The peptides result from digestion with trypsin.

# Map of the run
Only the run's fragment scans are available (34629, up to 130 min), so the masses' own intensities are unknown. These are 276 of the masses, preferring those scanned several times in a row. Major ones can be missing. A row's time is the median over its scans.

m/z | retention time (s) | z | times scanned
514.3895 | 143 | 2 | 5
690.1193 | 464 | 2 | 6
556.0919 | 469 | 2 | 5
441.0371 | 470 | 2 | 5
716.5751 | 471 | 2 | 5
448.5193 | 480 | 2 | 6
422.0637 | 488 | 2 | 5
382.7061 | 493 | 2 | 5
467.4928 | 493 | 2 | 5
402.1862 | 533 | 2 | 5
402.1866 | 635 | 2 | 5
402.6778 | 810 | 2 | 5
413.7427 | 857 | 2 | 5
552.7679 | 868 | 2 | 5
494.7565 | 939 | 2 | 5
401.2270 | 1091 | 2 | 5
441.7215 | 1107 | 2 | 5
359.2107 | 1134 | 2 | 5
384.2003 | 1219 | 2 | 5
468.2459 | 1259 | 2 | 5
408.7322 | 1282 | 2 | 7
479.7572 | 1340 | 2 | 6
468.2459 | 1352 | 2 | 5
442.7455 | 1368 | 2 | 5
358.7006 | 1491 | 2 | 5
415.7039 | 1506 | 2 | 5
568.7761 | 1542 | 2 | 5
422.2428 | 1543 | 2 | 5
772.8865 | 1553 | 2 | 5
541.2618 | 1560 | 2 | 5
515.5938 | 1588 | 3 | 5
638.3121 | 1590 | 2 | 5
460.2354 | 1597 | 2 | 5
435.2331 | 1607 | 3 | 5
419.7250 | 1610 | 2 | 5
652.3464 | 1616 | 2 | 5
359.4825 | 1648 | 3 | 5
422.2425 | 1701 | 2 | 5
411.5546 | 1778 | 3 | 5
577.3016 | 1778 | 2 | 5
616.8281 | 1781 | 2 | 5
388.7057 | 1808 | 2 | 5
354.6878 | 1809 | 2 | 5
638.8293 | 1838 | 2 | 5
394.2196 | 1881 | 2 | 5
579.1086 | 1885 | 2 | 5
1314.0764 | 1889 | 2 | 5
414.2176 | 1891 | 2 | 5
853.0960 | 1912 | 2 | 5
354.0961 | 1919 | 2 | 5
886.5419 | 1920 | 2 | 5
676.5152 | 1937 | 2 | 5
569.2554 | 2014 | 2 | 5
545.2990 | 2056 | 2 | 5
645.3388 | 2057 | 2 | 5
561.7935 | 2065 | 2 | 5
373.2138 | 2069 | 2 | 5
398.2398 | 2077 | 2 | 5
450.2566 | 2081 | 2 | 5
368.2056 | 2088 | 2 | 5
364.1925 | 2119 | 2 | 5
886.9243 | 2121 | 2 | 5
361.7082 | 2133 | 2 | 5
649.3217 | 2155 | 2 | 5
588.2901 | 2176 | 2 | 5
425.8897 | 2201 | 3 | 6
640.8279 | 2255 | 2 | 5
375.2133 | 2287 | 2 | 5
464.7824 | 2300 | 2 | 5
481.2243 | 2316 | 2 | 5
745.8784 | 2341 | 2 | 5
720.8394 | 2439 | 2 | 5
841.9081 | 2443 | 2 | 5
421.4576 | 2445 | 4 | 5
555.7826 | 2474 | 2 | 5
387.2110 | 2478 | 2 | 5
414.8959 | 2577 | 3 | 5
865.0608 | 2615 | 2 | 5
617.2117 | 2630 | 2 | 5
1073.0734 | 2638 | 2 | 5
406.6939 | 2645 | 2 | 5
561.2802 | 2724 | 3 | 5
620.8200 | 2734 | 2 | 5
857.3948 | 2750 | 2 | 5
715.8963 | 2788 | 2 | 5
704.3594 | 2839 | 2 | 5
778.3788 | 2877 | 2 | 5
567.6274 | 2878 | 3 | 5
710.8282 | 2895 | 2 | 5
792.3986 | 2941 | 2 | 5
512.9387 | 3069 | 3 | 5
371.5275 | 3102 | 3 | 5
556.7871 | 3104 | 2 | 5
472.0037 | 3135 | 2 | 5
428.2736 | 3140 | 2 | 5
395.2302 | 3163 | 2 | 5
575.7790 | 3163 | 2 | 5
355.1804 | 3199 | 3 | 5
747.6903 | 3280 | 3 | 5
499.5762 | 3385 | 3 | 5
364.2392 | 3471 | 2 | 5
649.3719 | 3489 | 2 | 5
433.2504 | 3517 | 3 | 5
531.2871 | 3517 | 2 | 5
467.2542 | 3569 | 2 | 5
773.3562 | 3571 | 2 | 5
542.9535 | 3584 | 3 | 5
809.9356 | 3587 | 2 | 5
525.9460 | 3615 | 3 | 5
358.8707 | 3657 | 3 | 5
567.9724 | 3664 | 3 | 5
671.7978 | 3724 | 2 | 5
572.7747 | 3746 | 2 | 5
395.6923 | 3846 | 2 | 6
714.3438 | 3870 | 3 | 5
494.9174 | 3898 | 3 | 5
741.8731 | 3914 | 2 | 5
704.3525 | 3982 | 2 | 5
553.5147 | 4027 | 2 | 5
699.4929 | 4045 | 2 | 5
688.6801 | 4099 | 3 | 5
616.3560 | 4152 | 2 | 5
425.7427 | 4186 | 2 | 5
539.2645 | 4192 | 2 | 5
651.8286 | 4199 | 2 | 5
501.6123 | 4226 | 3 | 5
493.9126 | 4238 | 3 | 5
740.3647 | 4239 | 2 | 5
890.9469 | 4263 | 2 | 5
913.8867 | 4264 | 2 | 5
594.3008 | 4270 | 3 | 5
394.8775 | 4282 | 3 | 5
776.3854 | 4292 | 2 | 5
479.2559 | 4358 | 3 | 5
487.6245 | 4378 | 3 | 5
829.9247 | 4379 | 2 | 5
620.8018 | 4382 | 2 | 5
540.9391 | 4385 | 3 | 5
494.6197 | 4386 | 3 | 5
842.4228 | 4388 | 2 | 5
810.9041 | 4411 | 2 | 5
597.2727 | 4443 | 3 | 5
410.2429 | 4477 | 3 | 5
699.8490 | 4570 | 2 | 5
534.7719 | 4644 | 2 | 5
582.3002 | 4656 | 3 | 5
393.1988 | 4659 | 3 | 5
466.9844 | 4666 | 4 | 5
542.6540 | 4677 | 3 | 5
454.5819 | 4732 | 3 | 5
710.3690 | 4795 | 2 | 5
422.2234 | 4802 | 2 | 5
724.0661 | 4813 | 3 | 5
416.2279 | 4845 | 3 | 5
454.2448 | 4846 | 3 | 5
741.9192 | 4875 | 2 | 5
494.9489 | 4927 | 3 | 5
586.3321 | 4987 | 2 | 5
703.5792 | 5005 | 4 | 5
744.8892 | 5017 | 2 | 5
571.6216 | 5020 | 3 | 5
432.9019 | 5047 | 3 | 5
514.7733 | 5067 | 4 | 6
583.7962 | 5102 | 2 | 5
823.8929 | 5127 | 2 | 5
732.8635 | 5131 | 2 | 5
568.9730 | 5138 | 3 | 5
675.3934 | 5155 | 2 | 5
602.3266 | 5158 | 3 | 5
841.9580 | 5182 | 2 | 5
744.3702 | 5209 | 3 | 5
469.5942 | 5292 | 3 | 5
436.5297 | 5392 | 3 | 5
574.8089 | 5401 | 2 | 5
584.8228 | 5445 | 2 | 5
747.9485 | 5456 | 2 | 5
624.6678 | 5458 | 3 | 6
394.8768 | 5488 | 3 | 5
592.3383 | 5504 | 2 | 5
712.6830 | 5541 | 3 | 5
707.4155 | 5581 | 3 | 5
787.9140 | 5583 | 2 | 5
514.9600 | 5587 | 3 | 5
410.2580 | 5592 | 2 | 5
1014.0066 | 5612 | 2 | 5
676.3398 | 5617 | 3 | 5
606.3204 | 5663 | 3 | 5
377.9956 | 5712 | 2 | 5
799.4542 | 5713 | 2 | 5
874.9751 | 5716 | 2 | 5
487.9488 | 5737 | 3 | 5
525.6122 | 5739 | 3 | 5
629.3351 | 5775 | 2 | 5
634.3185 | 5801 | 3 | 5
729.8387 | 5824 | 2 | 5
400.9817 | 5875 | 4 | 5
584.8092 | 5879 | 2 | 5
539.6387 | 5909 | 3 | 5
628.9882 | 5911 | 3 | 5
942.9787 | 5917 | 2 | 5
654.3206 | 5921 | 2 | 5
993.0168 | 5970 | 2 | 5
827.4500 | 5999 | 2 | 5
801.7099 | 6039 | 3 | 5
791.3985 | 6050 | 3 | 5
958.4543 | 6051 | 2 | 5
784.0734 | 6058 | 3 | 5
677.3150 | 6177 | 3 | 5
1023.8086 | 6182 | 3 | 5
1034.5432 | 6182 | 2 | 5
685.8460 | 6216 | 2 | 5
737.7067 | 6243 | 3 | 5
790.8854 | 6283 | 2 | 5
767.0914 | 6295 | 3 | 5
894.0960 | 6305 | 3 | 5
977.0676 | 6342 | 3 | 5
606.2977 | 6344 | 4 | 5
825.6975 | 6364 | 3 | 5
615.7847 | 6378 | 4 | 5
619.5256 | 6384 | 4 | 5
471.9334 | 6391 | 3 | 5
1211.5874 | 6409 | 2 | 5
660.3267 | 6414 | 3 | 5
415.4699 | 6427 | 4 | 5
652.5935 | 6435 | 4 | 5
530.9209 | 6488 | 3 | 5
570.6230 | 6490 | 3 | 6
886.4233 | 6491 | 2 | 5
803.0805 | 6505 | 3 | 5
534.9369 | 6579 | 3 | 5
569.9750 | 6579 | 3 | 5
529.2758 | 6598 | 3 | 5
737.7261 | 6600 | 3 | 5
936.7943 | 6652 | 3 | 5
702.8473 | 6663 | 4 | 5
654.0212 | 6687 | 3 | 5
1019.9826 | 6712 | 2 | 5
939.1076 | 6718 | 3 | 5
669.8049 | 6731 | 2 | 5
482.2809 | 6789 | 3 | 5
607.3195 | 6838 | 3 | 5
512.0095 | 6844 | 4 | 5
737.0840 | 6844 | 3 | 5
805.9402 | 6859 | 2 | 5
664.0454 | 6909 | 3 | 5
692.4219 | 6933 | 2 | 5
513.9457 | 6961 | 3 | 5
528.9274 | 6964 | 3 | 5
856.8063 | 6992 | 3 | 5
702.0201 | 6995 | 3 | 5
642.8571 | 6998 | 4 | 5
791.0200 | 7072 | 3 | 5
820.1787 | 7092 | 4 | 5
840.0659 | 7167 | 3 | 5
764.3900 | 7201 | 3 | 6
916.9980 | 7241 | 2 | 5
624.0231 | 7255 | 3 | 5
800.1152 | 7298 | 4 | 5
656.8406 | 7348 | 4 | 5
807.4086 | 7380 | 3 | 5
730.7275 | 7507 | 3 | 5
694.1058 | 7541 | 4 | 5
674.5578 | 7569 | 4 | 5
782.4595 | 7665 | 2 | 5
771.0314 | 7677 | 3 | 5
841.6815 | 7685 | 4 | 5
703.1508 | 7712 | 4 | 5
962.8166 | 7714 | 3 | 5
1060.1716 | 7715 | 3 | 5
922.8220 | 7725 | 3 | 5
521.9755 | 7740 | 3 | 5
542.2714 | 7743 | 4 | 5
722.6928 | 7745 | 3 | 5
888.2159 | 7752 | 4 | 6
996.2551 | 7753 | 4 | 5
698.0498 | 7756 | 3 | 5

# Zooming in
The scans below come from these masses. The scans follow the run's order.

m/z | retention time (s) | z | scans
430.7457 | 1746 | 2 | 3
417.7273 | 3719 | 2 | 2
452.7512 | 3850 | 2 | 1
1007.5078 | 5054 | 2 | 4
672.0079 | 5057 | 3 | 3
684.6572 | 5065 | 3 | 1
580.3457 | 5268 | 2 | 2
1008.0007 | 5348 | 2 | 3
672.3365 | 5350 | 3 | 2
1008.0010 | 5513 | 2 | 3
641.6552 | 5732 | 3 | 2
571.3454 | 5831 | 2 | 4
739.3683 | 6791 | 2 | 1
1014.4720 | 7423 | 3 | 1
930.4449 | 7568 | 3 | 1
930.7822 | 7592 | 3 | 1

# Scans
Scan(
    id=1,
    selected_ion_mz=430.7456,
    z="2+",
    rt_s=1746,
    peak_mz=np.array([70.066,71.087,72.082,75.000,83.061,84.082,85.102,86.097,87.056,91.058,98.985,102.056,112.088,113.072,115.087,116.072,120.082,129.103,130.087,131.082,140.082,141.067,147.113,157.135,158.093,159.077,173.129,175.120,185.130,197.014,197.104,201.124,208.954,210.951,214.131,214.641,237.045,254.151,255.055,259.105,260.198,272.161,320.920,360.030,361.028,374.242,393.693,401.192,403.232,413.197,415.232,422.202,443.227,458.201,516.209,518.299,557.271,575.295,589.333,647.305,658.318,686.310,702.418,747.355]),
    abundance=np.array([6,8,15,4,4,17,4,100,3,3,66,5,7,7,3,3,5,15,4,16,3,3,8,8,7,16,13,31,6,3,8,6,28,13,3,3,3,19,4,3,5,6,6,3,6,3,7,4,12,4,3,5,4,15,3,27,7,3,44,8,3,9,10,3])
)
First choice: ASLAGSNLK - firm, 99%
Peaks accounted for: 84.082: imm(K-NH3), 86.097: imm(L/I), 87.056: imm(N), 129.103: y1-H2O, 130.087: y1-NH3, 131.082: a2, 141.067: b2-H2O, 147.113: y1, 159.077: b2, 254.151: b3-H2O, 259.105: internal GSN, 260.198: y2, 272.161: b3, 374.242: y3, 518.299: y5, 589.333: y6, 702.418: y7

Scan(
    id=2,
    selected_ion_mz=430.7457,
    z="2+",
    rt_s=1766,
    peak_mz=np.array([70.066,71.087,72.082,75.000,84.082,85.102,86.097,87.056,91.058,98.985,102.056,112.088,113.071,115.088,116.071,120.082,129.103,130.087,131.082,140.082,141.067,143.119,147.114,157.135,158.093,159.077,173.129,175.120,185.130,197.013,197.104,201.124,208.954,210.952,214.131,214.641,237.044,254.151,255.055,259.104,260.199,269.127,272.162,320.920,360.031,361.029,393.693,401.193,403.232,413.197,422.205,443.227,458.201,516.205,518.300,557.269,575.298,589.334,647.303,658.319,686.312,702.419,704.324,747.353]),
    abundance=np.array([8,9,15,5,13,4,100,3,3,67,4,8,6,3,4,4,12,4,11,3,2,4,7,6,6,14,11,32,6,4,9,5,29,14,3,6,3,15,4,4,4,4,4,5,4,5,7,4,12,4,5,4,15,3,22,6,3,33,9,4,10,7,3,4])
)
Same precursor as scan 1 and at about the same time. Shared peaks include scan 1's b2, b3, y1, y2, y5, y6 and y7.
First choice: ASLAGSNLK - firm, 99%
Peaks accounted for: 84.082: imm(K-NH3), 86.097: imm(L/I), 87.056: imm(N), 129.103: y1-H2O, 130.087: y1-NH3, 131.082: a2, 141.067: b2-H2O, 147.114: y1, 159.077: b2, 254.151: b3-H2O, 259.104: internal GSN, 260.199: y2, 272.162: b3, 518.300: y5, 589.334: y6, 702.419: y7

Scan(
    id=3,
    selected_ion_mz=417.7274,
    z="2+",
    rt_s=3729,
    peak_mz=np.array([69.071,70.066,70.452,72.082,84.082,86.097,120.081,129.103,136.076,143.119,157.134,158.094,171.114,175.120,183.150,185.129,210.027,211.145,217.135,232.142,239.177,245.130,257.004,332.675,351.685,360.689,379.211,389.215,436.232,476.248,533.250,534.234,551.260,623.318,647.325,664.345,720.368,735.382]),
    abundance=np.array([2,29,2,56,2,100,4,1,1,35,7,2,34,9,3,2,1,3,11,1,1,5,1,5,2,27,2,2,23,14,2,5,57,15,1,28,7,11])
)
First choice: (ac)-KLFDGGR - tentative, 45%
Peaks accounted for: 84.082: imm(K-NH3), 86.097: imm(L/I), 120.081: imm(F), 143.119: a1, 158.094: y1-NH3, 171.114: b1, 175.120: y1, 232.142: y2, 332.675: y6++, 533.250: y5-H2O, 534.234: y5-NH3, 551.260: y5, 664.345: y6

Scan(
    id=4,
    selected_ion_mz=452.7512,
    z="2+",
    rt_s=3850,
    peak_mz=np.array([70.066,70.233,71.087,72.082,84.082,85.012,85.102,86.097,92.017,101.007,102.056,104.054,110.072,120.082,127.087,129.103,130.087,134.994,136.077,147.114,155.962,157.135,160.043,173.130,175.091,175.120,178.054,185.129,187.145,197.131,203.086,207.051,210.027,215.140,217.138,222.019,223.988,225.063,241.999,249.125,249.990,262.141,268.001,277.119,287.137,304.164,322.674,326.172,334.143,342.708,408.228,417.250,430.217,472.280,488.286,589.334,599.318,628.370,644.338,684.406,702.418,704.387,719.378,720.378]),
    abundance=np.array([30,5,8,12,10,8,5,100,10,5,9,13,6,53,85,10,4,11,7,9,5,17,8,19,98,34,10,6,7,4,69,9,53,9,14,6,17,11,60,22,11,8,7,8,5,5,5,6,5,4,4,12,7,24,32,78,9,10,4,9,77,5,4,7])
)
First choice: AMLTALER - firm, 99%
Peaks accounted for: 86.097: imm(L/I), 102.056: imm(E), 104.054: imm(M), 157.135: internal AL-CO, 175.091: a2, 175.120: y1, 185.129: internal AL, 187.145: internal LT-CO, 197.131: internal LT-H2O, 203.086: b2, 215.140: internal LT, 287.137: y2-NH3, 304.164: y2, 342.708: y6-H2O++, 408.228: y7-H2O++, 417.250: y3, 488.286: y4, 589.334: y5, 684.406: y6-H2O, 702.418: y6

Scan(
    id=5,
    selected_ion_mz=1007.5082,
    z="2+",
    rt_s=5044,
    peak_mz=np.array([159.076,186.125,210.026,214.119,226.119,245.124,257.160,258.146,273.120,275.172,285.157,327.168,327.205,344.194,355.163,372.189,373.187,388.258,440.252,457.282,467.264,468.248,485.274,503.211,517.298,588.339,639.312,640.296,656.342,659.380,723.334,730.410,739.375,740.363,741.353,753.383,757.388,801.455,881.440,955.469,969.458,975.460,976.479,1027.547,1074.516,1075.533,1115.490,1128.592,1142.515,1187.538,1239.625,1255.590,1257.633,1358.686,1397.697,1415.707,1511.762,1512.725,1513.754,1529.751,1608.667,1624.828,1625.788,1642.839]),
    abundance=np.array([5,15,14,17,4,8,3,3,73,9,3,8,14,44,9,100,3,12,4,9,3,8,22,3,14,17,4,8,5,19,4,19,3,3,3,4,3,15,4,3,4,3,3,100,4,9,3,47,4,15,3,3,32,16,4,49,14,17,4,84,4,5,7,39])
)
First choice: SANVINGTETPEAAAAELQK - firm, 99%
Peaks accounted for: 159.076: b2, 186.125: internal NV-CO, 214.119: internal NV, 245.124: a3, 257.160: y2-H2O, 258.146: y2-NH3, 273.120: b3, 275.172: y2, 285.157: internal ANV, 327.205: internal NVI, 344.194: a4, 355.163: b4-NH3, 372.189: b4, 388.258: y3, 457.282: a5, 467.264: b5-H2O, 468.248: b5-NH3, 485.274: b5, 517.298: y4, 588.339: y5, 639.312: b7-NH3, 656.342: b7, 659.380: y6, 730.410: y7, 739.375: b8-H2O, 740.363: b8-NH3, 757.388: b8, 801.455: y8, 955.469: y19-NH3++, 969.458: b10-H2O, 1027.547: y10, 1128.592: y11, 1239.625: y12-H2O, 1257.633: y12, 1358.686: y13, 1397.697: y14-H2O, 1415.707: y14, 1512.725: y15-NH3, 1529.751: y15, 1624.828: y16-H2O, 1625.788: y16-NH3, 1642.839: y16

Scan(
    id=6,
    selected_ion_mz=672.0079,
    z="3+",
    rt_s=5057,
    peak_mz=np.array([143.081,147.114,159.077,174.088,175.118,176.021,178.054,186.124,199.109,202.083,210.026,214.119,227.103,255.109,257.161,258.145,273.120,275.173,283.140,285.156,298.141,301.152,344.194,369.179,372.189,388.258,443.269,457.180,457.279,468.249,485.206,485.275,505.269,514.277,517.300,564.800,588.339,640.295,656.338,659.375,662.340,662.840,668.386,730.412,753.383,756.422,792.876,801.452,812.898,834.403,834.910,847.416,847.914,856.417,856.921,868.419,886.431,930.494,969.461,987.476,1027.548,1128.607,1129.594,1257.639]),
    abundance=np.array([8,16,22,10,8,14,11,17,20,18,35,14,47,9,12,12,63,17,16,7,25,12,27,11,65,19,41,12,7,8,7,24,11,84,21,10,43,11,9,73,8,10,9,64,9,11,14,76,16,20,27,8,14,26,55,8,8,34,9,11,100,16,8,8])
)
The same neutral mass as scan 5, in a different charge state and at about the same time. The peaks in common include scan 5's y3, y4, y5, y6, y7, y8, y10 and y12.
First choice: SANVINGTETPEAAAAELQK - firm, 99%
Peaks accounted for: 143.081: internal AA, 147.114: y1, 159.077: b2, 186.124: internal NV-CO, 199.109: internal TP, 214.119: internal NV, 227.103: internal PE, 255.109: b3-H2O, 257.161: y2-H2O, 258.145: y2-NH3, 273.120: b3, 275.173: y2, 285.156: internal ANV, 298.141: internal PEA, 344.194: a4, 369.179: internal PEAA, 372.189: b4, 388.258: y3, 457.279: a5, 468.249: b5-NH3, 485.275: b5, 505.269: y10-H2O++, 514.277: y10++, 517.300: y4, 564.800: y11++, 588.339: y5, 656.338: b7, 659.375: y6, 730.412: y7, 801.452: y8, 868.419: b9-H2O, 886.431: b9, 930.494: y9, 969.461: b10-H2O, 987.476: b10, 1027.548: y10, 1257.639: y12

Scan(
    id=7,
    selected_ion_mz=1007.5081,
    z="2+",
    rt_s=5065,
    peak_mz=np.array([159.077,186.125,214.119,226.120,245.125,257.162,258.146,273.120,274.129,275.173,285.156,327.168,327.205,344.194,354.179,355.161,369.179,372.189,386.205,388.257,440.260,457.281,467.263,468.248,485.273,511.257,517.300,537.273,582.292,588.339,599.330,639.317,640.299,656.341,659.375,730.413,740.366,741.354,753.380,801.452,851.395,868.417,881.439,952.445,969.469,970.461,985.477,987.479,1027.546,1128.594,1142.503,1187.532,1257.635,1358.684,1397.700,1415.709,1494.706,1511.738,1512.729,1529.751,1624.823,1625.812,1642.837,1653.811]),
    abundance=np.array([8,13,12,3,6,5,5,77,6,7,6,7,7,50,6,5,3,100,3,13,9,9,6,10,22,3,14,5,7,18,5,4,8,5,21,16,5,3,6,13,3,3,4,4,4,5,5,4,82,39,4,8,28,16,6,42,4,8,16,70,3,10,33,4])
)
Same precursor as scan 5 and at about the same time. Recurring here: that scan's y8, y10, y11, y12, y13, y14, y15 and y16.
First choice: SANVINGTETPEAAAAELQK - firm, 99%
Peaks accounted for: 159.077: b2, 186.125: internal NV-CO, 214.119: internal NV, 245.125: a3, 257.162: y2-H2O, 258.146: y2-NH3, 273.120: b3, 275.173: y2, 285.156: internal ANV, 327.205: internal NVI, 344.194: a4, 354.179: b4-H2O, 355.161: b4-NH3, 369.179: internal PEAA, 372.189: b4, 386.205: internal INGT, 388.257: y3, 457.281: a5, 467.263: b5-H2O, 468.248: b5-NH3, 485.273: b5, 511.257: internal PEAAAA, 517.300: y4, 582.292: b6-NH3, 588.339: y5, 639.317: b7-NH3, 656.341: b7, 659.375: y6, 730.413: y7, 740.366: b8-NH3, 801.452: y8, 868.417: b9-H2O, 969.469: b10-H2O, 970.461: b10-NH3, 987.479: b10, 1027.546: y10, 1128.594: y11, 1257.635: y12, 1358.684: y13, 1397.700: y14-H2O, 1415.709: y14, 1511.738: y15-H2O, 1512.729: y15-NH3, 1529.751: y15, 1624.823: y16-H2O, 1625.812: y16-NH3, 1642.837: y16

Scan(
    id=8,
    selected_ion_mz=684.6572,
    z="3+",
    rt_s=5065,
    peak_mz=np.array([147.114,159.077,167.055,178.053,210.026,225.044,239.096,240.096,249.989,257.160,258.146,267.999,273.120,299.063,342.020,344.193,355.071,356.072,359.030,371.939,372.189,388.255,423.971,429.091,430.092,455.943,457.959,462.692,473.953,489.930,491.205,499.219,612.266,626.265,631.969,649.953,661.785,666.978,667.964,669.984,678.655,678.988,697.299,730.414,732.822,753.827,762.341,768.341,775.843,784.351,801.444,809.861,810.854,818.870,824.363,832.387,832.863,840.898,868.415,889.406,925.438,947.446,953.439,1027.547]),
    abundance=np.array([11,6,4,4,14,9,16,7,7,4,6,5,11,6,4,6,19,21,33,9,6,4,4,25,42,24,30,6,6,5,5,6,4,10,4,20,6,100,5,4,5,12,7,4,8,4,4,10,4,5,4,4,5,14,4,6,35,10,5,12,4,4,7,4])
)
First choice: SANVINGTETPEAAAAELQK and a calcium ion in place of two protons (+37.947 Da), position not fixed by the fragments - tentative, 40%
Peaks accounted for: 147.114: y1, 159.077: b2, 257.160: y2-H2O, 258.146: y2-NH3, 273.120: b3, 344.193: a4, 372.189: b4, 388.255: y3, 631.969: y18+++, 678.655: prec-H2O+++, 678.988: prec-NH3+++, 730.414: y7, 775.843: y15-NH3++, 784.351: y15++, 801.444: y8, 832.387: y16-NH3++, 840.898: y16++, 947.446: y18++, 1027.547: y10

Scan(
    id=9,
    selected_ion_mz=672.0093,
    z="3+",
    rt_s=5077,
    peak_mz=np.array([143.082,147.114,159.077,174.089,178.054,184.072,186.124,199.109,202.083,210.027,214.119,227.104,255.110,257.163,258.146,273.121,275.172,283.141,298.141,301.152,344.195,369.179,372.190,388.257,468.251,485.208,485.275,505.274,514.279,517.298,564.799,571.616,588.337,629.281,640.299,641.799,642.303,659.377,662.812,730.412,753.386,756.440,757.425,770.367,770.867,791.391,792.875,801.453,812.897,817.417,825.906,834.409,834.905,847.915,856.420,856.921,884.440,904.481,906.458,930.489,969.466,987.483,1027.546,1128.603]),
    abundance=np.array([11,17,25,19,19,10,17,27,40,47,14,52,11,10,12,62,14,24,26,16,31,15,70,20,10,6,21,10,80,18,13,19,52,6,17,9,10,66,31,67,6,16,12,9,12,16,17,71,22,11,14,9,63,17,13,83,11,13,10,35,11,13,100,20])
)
Same precursor as scan 6 and at about the same time. Recurring here: that scan's y5, y6, y7, y8, y9, y10, y10++ and y11++.
First choice: SANVINGTETPEAAAAELQK - firm, 99%
Peaks accounted for: 143.082: internal AA, 147.114: y1, 159.077: b2, 186.124: internal NV-CO, 199.109: internal TP, 214.119: internal NV, 227.104: internal PE, 255.110: b3-H2O, 257.163: y2-H2O, 258.146: y2-NH3, 273.121: b3, 275.172: y2, 298.141: internal PEA, 344.195: a4, 369.179: internal PEAA, 372.190: b4, 388.257: y3, 468.251: b5-NH3, 485.275: b5, 505.274: y10-H2O++, 514.279: y10++, 517.298: y4, 564.799: y11++, 588.337: y5, 659.377: y6, 730.412: y7, 801.453: y8, 930.489: y9, 969.466: b10-H2O, 987.483: b10, 1027.546: y10, 1128.603: y11

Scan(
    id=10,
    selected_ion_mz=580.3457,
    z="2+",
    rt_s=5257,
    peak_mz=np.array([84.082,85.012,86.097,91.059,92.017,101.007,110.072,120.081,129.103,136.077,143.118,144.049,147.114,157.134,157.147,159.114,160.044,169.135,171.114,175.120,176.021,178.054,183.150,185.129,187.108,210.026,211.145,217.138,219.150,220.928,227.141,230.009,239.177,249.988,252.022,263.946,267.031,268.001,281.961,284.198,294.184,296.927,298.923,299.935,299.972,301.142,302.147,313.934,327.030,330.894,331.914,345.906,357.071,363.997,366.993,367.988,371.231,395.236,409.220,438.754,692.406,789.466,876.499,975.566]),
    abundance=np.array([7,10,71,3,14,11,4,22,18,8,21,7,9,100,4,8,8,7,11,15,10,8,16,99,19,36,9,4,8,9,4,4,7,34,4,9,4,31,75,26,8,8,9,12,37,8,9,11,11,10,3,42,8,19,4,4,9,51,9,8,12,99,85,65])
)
First choice: AIVSPIGLAYR - firm, 99%
Peaks accounted for: 86.097: imm(L/I), 136.077: imm(Y), 143.118: internal IG-CO, 157.134: a2, 159.114: internal VS-CO, 171.114: internal IG, 175.120: y1, 183.150: internal PI-CO, 185.129: b2, 187.108: internal VS, 211.145: internal PI, 284.198: b3, 371.231: b4, 395.236: y7++, 409.220: y3, 438.754: y8++, 692.406: y6, 789.466: y7, 876.499: y8, 975.566: y9

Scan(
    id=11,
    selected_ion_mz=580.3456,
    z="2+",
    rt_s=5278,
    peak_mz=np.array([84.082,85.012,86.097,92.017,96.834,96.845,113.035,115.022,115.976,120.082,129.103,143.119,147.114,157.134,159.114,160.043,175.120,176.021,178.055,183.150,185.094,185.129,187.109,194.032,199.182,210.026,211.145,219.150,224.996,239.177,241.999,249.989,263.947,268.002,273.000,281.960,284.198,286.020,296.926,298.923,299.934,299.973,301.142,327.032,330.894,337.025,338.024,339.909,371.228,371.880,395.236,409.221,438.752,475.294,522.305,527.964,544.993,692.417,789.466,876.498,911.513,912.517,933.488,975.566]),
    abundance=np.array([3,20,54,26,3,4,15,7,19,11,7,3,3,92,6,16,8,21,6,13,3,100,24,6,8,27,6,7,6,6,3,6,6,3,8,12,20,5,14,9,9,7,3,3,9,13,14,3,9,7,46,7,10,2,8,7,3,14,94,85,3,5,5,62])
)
Same precursor as scan 10 and at about the same time. Recurring here: that scan's y1, y3, y6, y7, y7++, y8, y8++ and y9.
First choice: AIVSPIGLAYR - firm, 99%
Peaks accounted for: 86.097: imm(L/I), 157.134: a2, 159.114: internal VS-CO, 175.120: y1, 183.150: internal PI-CO, 185.094: internal SP, 185.129: b2, 187.109: internal VS, 211.145: internal PI, 284.198: b3, 371.228: b4, 395.236: y7++, 409.221: y3, 438.752: y8++, 522.305: y4, 692.417: y6, 789.466: y7, 876.498: y8, 975.566: y9

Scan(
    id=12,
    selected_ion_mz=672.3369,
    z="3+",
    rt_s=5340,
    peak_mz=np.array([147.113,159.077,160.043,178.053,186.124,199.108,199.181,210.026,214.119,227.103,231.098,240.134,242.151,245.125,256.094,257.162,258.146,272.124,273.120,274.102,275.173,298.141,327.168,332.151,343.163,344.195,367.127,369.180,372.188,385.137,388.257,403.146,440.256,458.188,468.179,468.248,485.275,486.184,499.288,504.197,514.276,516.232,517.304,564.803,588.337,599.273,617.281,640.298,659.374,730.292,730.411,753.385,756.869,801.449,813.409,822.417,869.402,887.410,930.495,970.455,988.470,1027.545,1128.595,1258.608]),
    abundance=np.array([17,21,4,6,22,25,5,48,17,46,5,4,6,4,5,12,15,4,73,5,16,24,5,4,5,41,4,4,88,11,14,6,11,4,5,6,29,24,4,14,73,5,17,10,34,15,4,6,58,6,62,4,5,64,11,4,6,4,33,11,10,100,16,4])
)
Relative to scan 9, the neutral mass is about 0.98 Da heavier. Shared peaks include that scan's y6, y7, y8, y9, y10, y10++, y11 and y11++. Moved by the same mass: scan 9's b10 to 988.470.
First choice: SANVIN(deam)GTETPEAAAAELQK - good, 90%
Peaks accounted for: 147.113: y1, 159.077: b2, 186.124: internal NV-CO, 199.108: internal TP, 214.119: internal NV, 227.103: internal PE, 231.098: internal TE, 242.151: internal LQ, 245.125: a3, 256.094: b3-NH3, 257.162: y2-H2O, 258.146: y2-NH3, 272.124: internal EAA, 273.120: b3, 274.102: internal N(deam)GT, 275.173: y2, 298.141: internal PEA, 343.163: internal EAAA, 344.195: a4, 369.180: internal PEAA, 372.188: b4, 388.257: y3, 403.146: internal N(deam)GTE, 468.248: b5-NH3, 485.275: b5, 499.288: y4-H2O, 514.276: y10++, 517.304: y4, 564.803: y11++, 588.337: y5, 640.298: b7-NH3, 659.374: y6, 730.411: y7, 756.869: y15-H2O++, 801.449: y8, 813.409: y16-H2O++, 822.417: y16++, 869.402: b9-H2O, 887.410: b9, 930.495: y9, 970.455: b10-H2O, 988.470: b10, 1027.545: y10, 1128.595: y11

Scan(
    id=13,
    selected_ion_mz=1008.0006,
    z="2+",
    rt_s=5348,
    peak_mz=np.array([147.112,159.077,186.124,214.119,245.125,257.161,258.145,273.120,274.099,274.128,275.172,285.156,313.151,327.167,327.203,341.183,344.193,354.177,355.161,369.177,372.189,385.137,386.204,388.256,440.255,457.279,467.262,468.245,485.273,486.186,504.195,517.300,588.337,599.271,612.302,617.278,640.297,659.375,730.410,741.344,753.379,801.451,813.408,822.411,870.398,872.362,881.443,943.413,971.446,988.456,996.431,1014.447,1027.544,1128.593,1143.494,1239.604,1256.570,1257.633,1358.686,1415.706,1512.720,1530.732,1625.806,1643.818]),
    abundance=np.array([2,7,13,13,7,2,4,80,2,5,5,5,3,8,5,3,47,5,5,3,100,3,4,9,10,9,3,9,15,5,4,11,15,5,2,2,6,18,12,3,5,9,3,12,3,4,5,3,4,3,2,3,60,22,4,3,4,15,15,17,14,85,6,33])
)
The same neutral mass as scan 12, at another charge and at about the same time. Shared peaks include scan 12's y4, y5, y6, y7, y8, y10, y11 and y16++.
First choice: SANVIN(deam)GTETPEAAAAELQK - firm, 99%
Peaks accounted for: 147.112: y1, 159.077: b2, 186.124: internal NV-CO, 214.119: internal NV, 245.125: a3, 257.161: y2-H2O, 258.145: y2-NH3, 273.120: b3, 275.172: y2, 285.156: internal ANV, 327.203: internal NVI, 344.193: a4, 354.177: b4-H2O, 355.161: b4-NH3, 369.177: internal PEAA, 372.189: b4, 388.256: y3, 457.279: a5, 467.262: b5-H2O, 468.245: b5-NH3, 485.273: b5, 517.300: y4, 588.337: y5, 640.297: b7-NH3, 659.375: y6, 730.410: y7, 741.344: b8-NH3, 801.451: y8, 813.408: y16-H2O++, 822.411: y16++, 988.456: b10, 1027.544: y10, 1128.593: y11, 1257.633: y12, 1358.686: y13, 1415.706: y14, 1512.720: y15-H2O, 1530.732: y15, 1625.806: y16-H2O, 1643.818: y16

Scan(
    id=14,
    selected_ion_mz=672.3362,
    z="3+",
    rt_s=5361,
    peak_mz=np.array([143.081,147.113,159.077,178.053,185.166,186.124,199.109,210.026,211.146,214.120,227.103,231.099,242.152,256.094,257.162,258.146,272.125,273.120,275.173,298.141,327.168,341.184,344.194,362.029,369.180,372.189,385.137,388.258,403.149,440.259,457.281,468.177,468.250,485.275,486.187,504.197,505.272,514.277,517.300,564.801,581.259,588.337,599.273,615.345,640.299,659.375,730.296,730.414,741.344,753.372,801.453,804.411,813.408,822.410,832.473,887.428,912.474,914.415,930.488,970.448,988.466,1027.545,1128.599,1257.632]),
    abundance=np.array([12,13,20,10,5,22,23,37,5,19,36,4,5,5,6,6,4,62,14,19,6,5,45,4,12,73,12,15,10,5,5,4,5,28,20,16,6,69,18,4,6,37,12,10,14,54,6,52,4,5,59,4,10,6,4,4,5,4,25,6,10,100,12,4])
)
Same neutral mass as scan 13, in a different charge state and at about the same time. The peaks in common include that scan's y5, y6, y7, y8, y10, y11, y12 and y16++.
First choice: SANVIN(deam)GTETPEAAAAELQK - good, 90%
Peaks accounted for: 143.081: internal AA, 147.113: y1, 159.077: b2, 186.124: internal NV-CO, 199.109: internal TP, 214.120: internal NV, 227.103: internal PE, 231.099: internal TE, 242.152: internal LQ, 256.094: b3-NH3, 257.162: y2-H2O, 258.146: y2-NH3, 272.125: internal EAA, 273.120: b3, 275.173: y2, 298.141: internal PEA, 344.194: a4, 369.180: internal PEAA, 372.189: b4, 388.258: y3, 403.149: internal N(deam)GTE, 457.281: a5, 468.250: b5-NH3, 485.275: b5, 505.272: y10-H2O++, 514.277: y10++, 517.300: y4, 564.801: y11++, 588.337: y5, 640.299: b7-NH3, 659.375: y6, 730.414: y7, 741.344: b8-NH3, 801.453: y8, 813.408: y16-H2O++, 822.410: y16++, 912.474: y9-H2O, 930.488: y9, 970.448: b10-H2O, 988.466: b10, 1027.545: y10, 1128.599: y11, 1257.632: y12

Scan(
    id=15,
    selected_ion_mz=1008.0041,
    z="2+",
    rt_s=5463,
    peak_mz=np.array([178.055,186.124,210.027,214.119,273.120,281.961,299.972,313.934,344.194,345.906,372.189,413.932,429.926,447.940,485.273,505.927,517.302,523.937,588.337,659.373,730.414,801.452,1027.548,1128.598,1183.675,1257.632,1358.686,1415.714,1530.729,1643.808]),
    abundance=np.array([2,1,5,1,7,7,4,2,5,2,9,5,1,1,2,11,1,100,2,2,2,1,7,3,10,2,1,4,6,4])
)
The same neutral mass as scan 12, in a different charge state, but 2 min later. Shared peaks include scan 12's b5, y4, y5, y6, y7, y8, y10 and y11.
First choice: SANVIN(deam)GTETPEAAAAELQK - firm, 99%
Peaks accounted for: 214.119: internal AAA, 273.120: b3, 344.194: a4, 372.189: b4, 485.273: b5, 517.302: y4, 588.337: y5, 659.373: y6, 730.414: y7, 801.452: y8, 1027.548: y10, 1128.598: y11, 1257.632: y12, 1358.686: y13, 1415.714: y14, 1530.729: y15, 1643.808: y16

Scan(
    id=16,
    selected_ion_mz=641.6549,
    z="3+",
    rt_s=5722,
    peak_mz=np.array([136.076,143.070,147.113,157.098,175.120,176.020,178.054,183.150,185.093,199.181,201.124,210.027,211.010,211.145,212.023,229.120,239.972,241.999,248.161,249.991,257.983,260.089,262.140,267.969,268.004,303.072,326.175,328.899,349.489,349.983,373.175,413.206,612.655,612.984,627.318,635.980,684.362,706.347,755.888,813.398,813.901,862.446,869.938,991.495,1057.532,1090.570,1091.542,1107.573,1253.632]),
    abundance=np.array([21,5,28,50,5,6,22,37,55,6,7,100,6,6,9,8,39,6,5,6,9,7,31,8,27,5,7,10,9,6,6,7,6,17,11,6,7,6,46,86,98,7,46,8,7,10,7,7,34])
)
First choice: SPIDGSIYVERPFAEDK - firm, 99%
Peaks accounted for: 136.076: imm(Y), 147.113: y1, 157.098: a2, 183.150: internal PI-CO, 185.093: b2, 201.124: internal SI, 211.145: internal PI, 229.120: internal ID, 260.089: internal DGS, 262.140: y2, 326.175: internal PID, 373.175: y3-H2O, 413.206: b4, 627.318: y10++, 635.980: prec-NH3+++, 706.347: y6, 755.888: y13++, 813.398: y14++, 813.901: y14++ 13C, 862.446: y7, 869.938: y15++, 991.495: y8, 1090.570: y9, 1253.632: y10

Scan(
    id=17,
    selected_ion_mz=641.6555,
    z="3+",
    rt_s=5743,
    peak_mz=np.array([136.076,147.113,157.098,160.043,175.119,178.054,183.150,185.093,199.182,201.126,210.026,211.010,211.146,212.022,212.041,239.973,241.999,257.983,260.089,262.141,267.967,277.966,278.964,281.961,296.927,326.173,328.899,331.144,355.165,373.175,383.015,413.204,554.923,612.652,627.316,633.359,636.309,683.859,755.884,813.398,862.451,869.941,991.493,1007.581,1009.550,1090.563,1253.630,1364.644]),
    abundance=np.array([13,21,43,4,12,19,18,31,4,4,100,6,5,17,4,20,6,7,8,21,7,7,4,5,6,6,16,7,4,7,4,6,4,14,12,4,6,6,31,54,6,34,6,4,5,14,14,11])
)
Same precursor as scan 16 and at about the same time. Recurring here: that scan's y7, y8, y9, y10, y10++, y13++, y14++ and y15++.
First choice: SPIDGSIYVERPFAEDK - firm, 99%
Peaks accounted for: 136.076: imm(Y), 147.113: y1, 157.098: a2, 183.150: internal PI-CO, 185.093: b2, 201.126: internal SI, 211.146: internal PI, 260.089: internal DGS, 262.141: y2, 326.173: internal PID, 373.175: y3-H2O, 413.204: b4, 612.652: y16+++, 627.316: y10++, 683.859: y11++, 755.884: y13++, 813.398: y14++, 862.451: y7, 869.941: y15++, 991.493: y8, 1090.563: y9, 1253.630: y10

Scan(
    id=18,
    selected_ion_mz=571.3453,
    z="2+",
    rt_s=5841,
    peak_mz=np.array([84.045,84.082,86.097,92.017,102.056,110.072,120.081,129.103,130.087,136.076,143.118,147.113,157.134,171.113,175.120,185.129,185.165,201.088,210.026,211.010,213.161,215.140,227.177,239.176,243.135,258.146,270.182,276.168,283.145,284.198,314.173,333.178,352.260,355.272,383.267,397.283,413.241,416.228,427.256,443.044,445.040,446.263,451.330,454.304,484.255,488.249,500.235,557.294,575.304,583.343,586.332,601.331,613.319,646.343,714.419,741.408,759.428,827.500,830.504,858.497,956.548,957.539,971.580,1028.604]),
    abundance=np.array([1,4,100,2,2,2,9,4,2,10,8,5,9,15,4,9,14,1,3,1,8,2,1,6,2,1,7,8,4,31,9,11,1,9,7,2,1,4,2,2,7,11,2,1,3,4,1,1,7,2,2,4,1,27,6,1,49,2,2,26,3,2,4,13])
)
First choice: LGLVLAEIGEK - firm, 99%
Peaks accounted for: 84.045: imm(E-H2O), 84.082: imm(K-NH3), 86.097: imm(L/I), 102.056: imm(E), 129.103: y1-H2O, 130.087: y1-NH3, 143.118: a2, 147.113: y1, 157.134: internal LA-CO, 171.113: b2, 185.129: internal LA, 185.165: internal LV-CO, 201.088: internal AE, 213.161: internal LV, 215.140: internal EI-CO, 243.135: internal EI, 258.146: y2-H2O, 270.182: internal GLV, 284.198: b3, 314.173: internal LAE, 333.178: y3, 355.272: a4, 383.267: b4, 397.283: internal LVLA, 413.241: internal VLAE, 427.256: internal LAEI, 446.263: y4, 557.294: y5-H2O, 575.304: y5, 646.343: y6, 759.428: y7, 858.497: y8, 971.580: y9, 1028.604: y10

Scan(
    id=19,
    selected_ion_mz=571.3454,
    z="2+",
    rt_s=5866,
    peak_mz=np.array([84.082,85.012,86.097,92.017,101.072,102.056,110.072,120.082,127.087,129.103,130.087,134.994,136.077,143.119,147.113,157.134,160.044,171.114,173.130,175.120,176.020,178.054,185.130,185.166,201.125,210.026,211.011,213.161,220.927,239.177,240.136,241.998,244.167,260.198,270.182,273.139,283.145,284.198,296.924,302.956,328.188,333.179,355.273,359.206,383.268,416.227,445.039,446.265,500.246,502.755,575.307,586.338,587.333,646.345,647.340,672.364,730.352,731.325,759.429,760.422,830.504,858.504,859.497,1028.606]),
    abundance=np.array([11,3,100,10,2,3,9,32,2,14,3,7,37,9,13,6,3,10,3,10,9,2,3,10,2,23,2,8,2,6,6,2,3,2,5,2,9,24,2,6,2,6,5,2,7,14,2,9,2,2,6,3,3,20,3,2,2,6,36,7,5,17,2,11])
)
The same precursor as scan 18 and at about the same time. Shared peaks include that scan's y1, y3, y4, y5, y6, y7, y8 and y10.
First choice: LGLVLAEIGEK - firm, 99%
Peaks accounted for: 84.082: imm(K-NH3), 86.097: imm(L/I), 102.056: imm(E), 129.103: y1-H2O, 130.087: y1-NH3, 143.119: a2, 147.113: y1, 157.134: internal LA-CO, 171.114: b2, 185.130: internal LA, 185.166: internal LV-CO, 213.161: internal LV, 270.182: internal GLV, 284.198: b3, 333.179: y3, 355.273: a4, 383.268: b4, 446.265: y4, 575.307: y5, 646.345: y6, 759.429: y7, 858.504: y8, 1028.606: y10

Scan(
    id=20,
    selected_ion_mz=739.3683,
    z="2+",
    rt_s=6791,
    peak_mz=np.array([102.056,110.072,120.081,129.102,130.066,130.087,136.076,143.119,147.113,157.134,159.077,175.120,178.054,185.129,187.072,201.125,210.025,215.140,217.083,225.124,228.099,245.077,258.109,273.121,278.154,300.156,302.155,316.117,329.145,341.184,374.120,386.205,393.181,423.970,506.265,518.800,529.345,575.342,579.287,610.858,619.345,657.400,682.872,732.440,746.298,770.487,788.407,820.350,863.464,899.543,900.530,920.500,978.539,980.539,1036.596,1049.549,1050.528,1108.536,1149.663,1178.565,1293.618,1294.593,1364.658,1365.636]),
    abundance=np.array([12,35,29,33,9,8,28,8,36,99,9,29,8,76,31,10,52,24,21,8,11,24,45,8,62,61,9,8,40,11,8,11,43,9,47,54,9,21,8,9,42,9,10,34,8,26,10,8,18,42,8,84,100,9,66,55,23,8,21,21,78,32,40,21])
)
First choice: IADEEGMLLLDMK - firm, 99%
Peaks accounted for: 102.056: imm(E), 129.102: y1-H2O, 130.087: y1-NH3, 147.113: y1, 157.134: a2, 159.077: internal AD-CO, 185.129: b2, 187.072: internal AD, 217.083: internal DE-CO, 245.077: internal DE, 278.154: y2, 300.156: b3, 302.155: internal GML, 316.117: internal ADE, 374.120: internal DEE, 393.181: y3, 506.265: y4, 619.345: y5, 732.440: y6, 746.298: b7, 863.464: y7, 920.500: y8, 1049.549: y9, 1178.565: y10, 1293.618: y11, 1364.658: y12

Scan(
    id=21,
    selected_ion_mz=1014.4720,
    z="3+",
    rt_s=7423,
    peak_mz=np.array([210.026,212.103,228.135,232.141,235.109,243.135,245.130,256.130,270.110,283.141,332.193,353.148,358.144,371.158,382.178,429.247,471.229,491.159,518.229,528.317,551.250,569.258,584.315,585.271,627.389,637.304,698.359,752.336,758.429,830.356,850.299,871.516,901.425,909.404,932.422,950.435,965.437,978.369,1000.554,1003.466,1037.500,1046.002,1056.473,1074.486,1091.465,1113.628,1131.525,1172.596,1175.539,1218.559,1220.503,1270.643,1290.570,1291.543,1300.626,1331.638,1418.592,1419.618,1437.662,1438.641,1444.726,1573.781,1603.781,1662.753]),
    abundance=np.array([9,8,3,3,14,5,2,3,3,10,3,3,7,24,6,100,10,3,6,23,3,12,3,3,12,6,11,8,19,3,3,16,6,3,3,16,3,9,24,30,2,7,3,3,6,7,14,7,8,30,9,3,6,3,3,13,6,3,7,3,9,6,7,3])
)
First choice: SFFPASDPTPGDAFSC(cam)DQIELMVVPNAK picked at isotope +1 - firm, 99%
Peaks accounted for: 212.103: internal PN, 235.109: b2, 243.135: internal IE, 245.130: internal FP, 256.130: internal PAS, 270.110: internal PGD, 283.141: internal PNA, 332.193: y3, 371.158: internal PASD, 382.178: b3, 429.247: y4, 491.159: internal SC(cam)DQ, 528.317: y5, 569.258: internal PASDPT, 627.389: y6, 637.304: b6, 752.336: b7, 758.429: y7, 871.516: y8, 932.422: b9-H2O, 950.435: b9, 1000.554: y9, 1037.500: y19-NH3++, 1046.002: y19++, 1113.628: y10, 1290.570: b13, 1419.618: b14-H2O, 1437.662: b14, 1603.781: y14

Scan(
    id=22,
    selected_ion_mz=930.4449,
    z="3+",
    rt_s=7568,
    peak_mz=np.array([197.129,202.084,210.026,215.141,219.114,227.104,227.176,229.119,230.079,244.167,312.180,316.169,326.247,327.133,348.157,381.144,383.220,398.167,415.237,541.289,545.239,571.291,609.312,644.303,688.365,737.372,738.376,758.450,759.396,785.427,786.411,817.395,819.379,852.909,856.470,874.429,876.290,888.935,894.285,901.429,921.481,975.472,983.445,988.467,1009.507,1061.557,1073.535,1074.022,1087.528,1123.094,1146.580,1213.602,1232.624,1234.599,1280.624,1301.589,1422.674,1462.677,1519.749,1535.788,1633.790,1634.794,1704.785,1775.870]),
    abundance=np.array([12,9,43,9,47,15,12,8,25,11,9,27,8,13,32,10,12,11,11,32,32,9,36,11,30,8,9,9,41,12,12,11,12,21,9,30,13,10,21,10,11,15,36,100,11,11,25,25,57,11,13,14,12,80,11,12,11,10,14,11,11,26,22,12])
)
First choice: NDPAFVEQLAANGDIFVNDAFSAAHR - firm, 99%
Peaks accounted for: 202.084: a2, 219.114: y4-NH3++, 229.119: internal VE, 230.079: b2, 312.180: y2, 316.169: internal PAF, 327.133: b3, 381.144: b4-NH3, 383.220: y3, 398.167: b4, 415.237: internal PAFV, 541.289: y5, 545.239: b5, 644.303: b6, 688.365: y6, 759.396: y7, 817.395: y15++, 852.909: y16++, 874.429: y8, 901.429: b8, 988.467: y9, 1073.535: y20++, 1087.528: y10, 1234.599: y11, 1280.624: y24++, 1519.749: y14, 1633.790: y15, 1704.785: y16, 1775.870: y17

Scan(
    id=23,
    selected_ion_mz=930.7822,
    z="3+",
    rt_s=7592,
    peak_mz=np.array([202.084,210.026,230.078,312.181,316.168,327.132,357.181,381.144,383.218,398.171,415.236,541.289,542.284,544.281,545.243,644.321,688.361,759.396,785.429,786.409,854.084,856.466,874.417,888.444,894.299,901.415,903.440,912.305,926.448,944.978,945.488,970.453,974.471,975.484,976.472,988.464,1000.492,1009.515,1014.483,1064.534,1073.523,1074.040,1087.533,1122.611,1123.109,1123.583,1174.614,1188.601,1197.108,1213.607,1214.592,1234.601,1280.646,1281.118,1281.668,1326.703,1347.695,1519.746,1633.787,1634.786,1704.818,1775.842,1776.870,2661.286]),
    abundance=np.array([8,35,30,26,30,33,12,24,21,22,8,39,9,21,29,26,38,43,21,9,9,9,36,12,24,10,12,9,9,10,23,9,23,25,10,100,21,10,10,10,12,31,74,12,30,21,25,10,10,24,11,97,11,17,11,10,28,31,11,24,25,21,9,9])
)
First choice: NDPAFVEQLAANGDIFVNDAFSAAHR picked at isotope +1 - firm, 99%
Peaks accounted for: 202.084: a2, 230.078: b2, 312.181: y2, 316.168: internal PAF, 327.132: b3, 357.181: internal VEQ, 381.144: b4-NH3, 383.218: y3, 398.171: b4, 415.236: internal PAFV, 541.289: y5, 544.281: y10++, 545.243: b5, 644.321: b6, 688.361: y6, 759.396: y7, 874.417: y8, 888.444: y17++, 901.415: b8, 944.978: y18++, 945.488: y18++ 13C, 970.453: y9-H2O, 988.464: y9, 1000.492: y19-NH3++, 1014.483: b9, 1064.534: y20-H2O++, 1073.523: y20++, 1087.533: y10, 1234.601: y11, 1280.646: y24++, 1347.695: y12, 1519.746: y14, 1633.787: y15, 1634.786: y15 13C, 1704.818: y16, 1775.842: y17

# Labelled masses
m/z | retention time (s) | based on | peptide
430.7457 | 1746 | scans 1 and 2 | ASLAGSNLK
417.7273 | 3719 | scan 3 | (ac)-KLFDGGR (only a guess)
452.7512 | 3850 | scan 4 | AMLTALER
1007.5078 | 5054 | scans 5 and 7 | SANVINGTETPEAAAAELQK
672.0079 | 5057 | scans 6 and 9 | SANVINGTETPEAAAAELQK
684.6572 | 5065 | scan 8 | SANVINGTETPEAAAAELQK plus a calcium ion in place of two protons (+37.947 Da), site not determined (only a guess)
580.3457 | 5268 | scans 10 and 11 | AIVSPIGLAYR
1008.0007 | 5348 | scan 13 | SANVIN(deam)GTETPEAAAAELQK
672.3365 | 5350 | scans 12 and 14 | SANVIN(deam)GTETPEAAAAELQK
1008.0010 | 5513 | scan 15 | SANVIN(deam)GTETPEAAAAELQK
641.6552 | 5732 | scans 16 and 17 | SPIDGSIYVERPFAEDK
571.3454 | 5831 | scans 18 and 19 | LGLVLAEIGEK
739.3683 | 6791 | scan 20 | IADEEGMLLLDMK
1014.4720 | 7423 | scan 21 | SFFPASDPTPGDAFSC(cam)DQIELMVVPNAK picked at isotope +1
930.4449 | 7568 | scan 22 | NDPAFVEQLAANGDIFVNDAFSAAHR
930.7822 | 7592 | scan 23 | NDPAFVEQLAANGDIFVNDAFSAAHR picked at isotope +1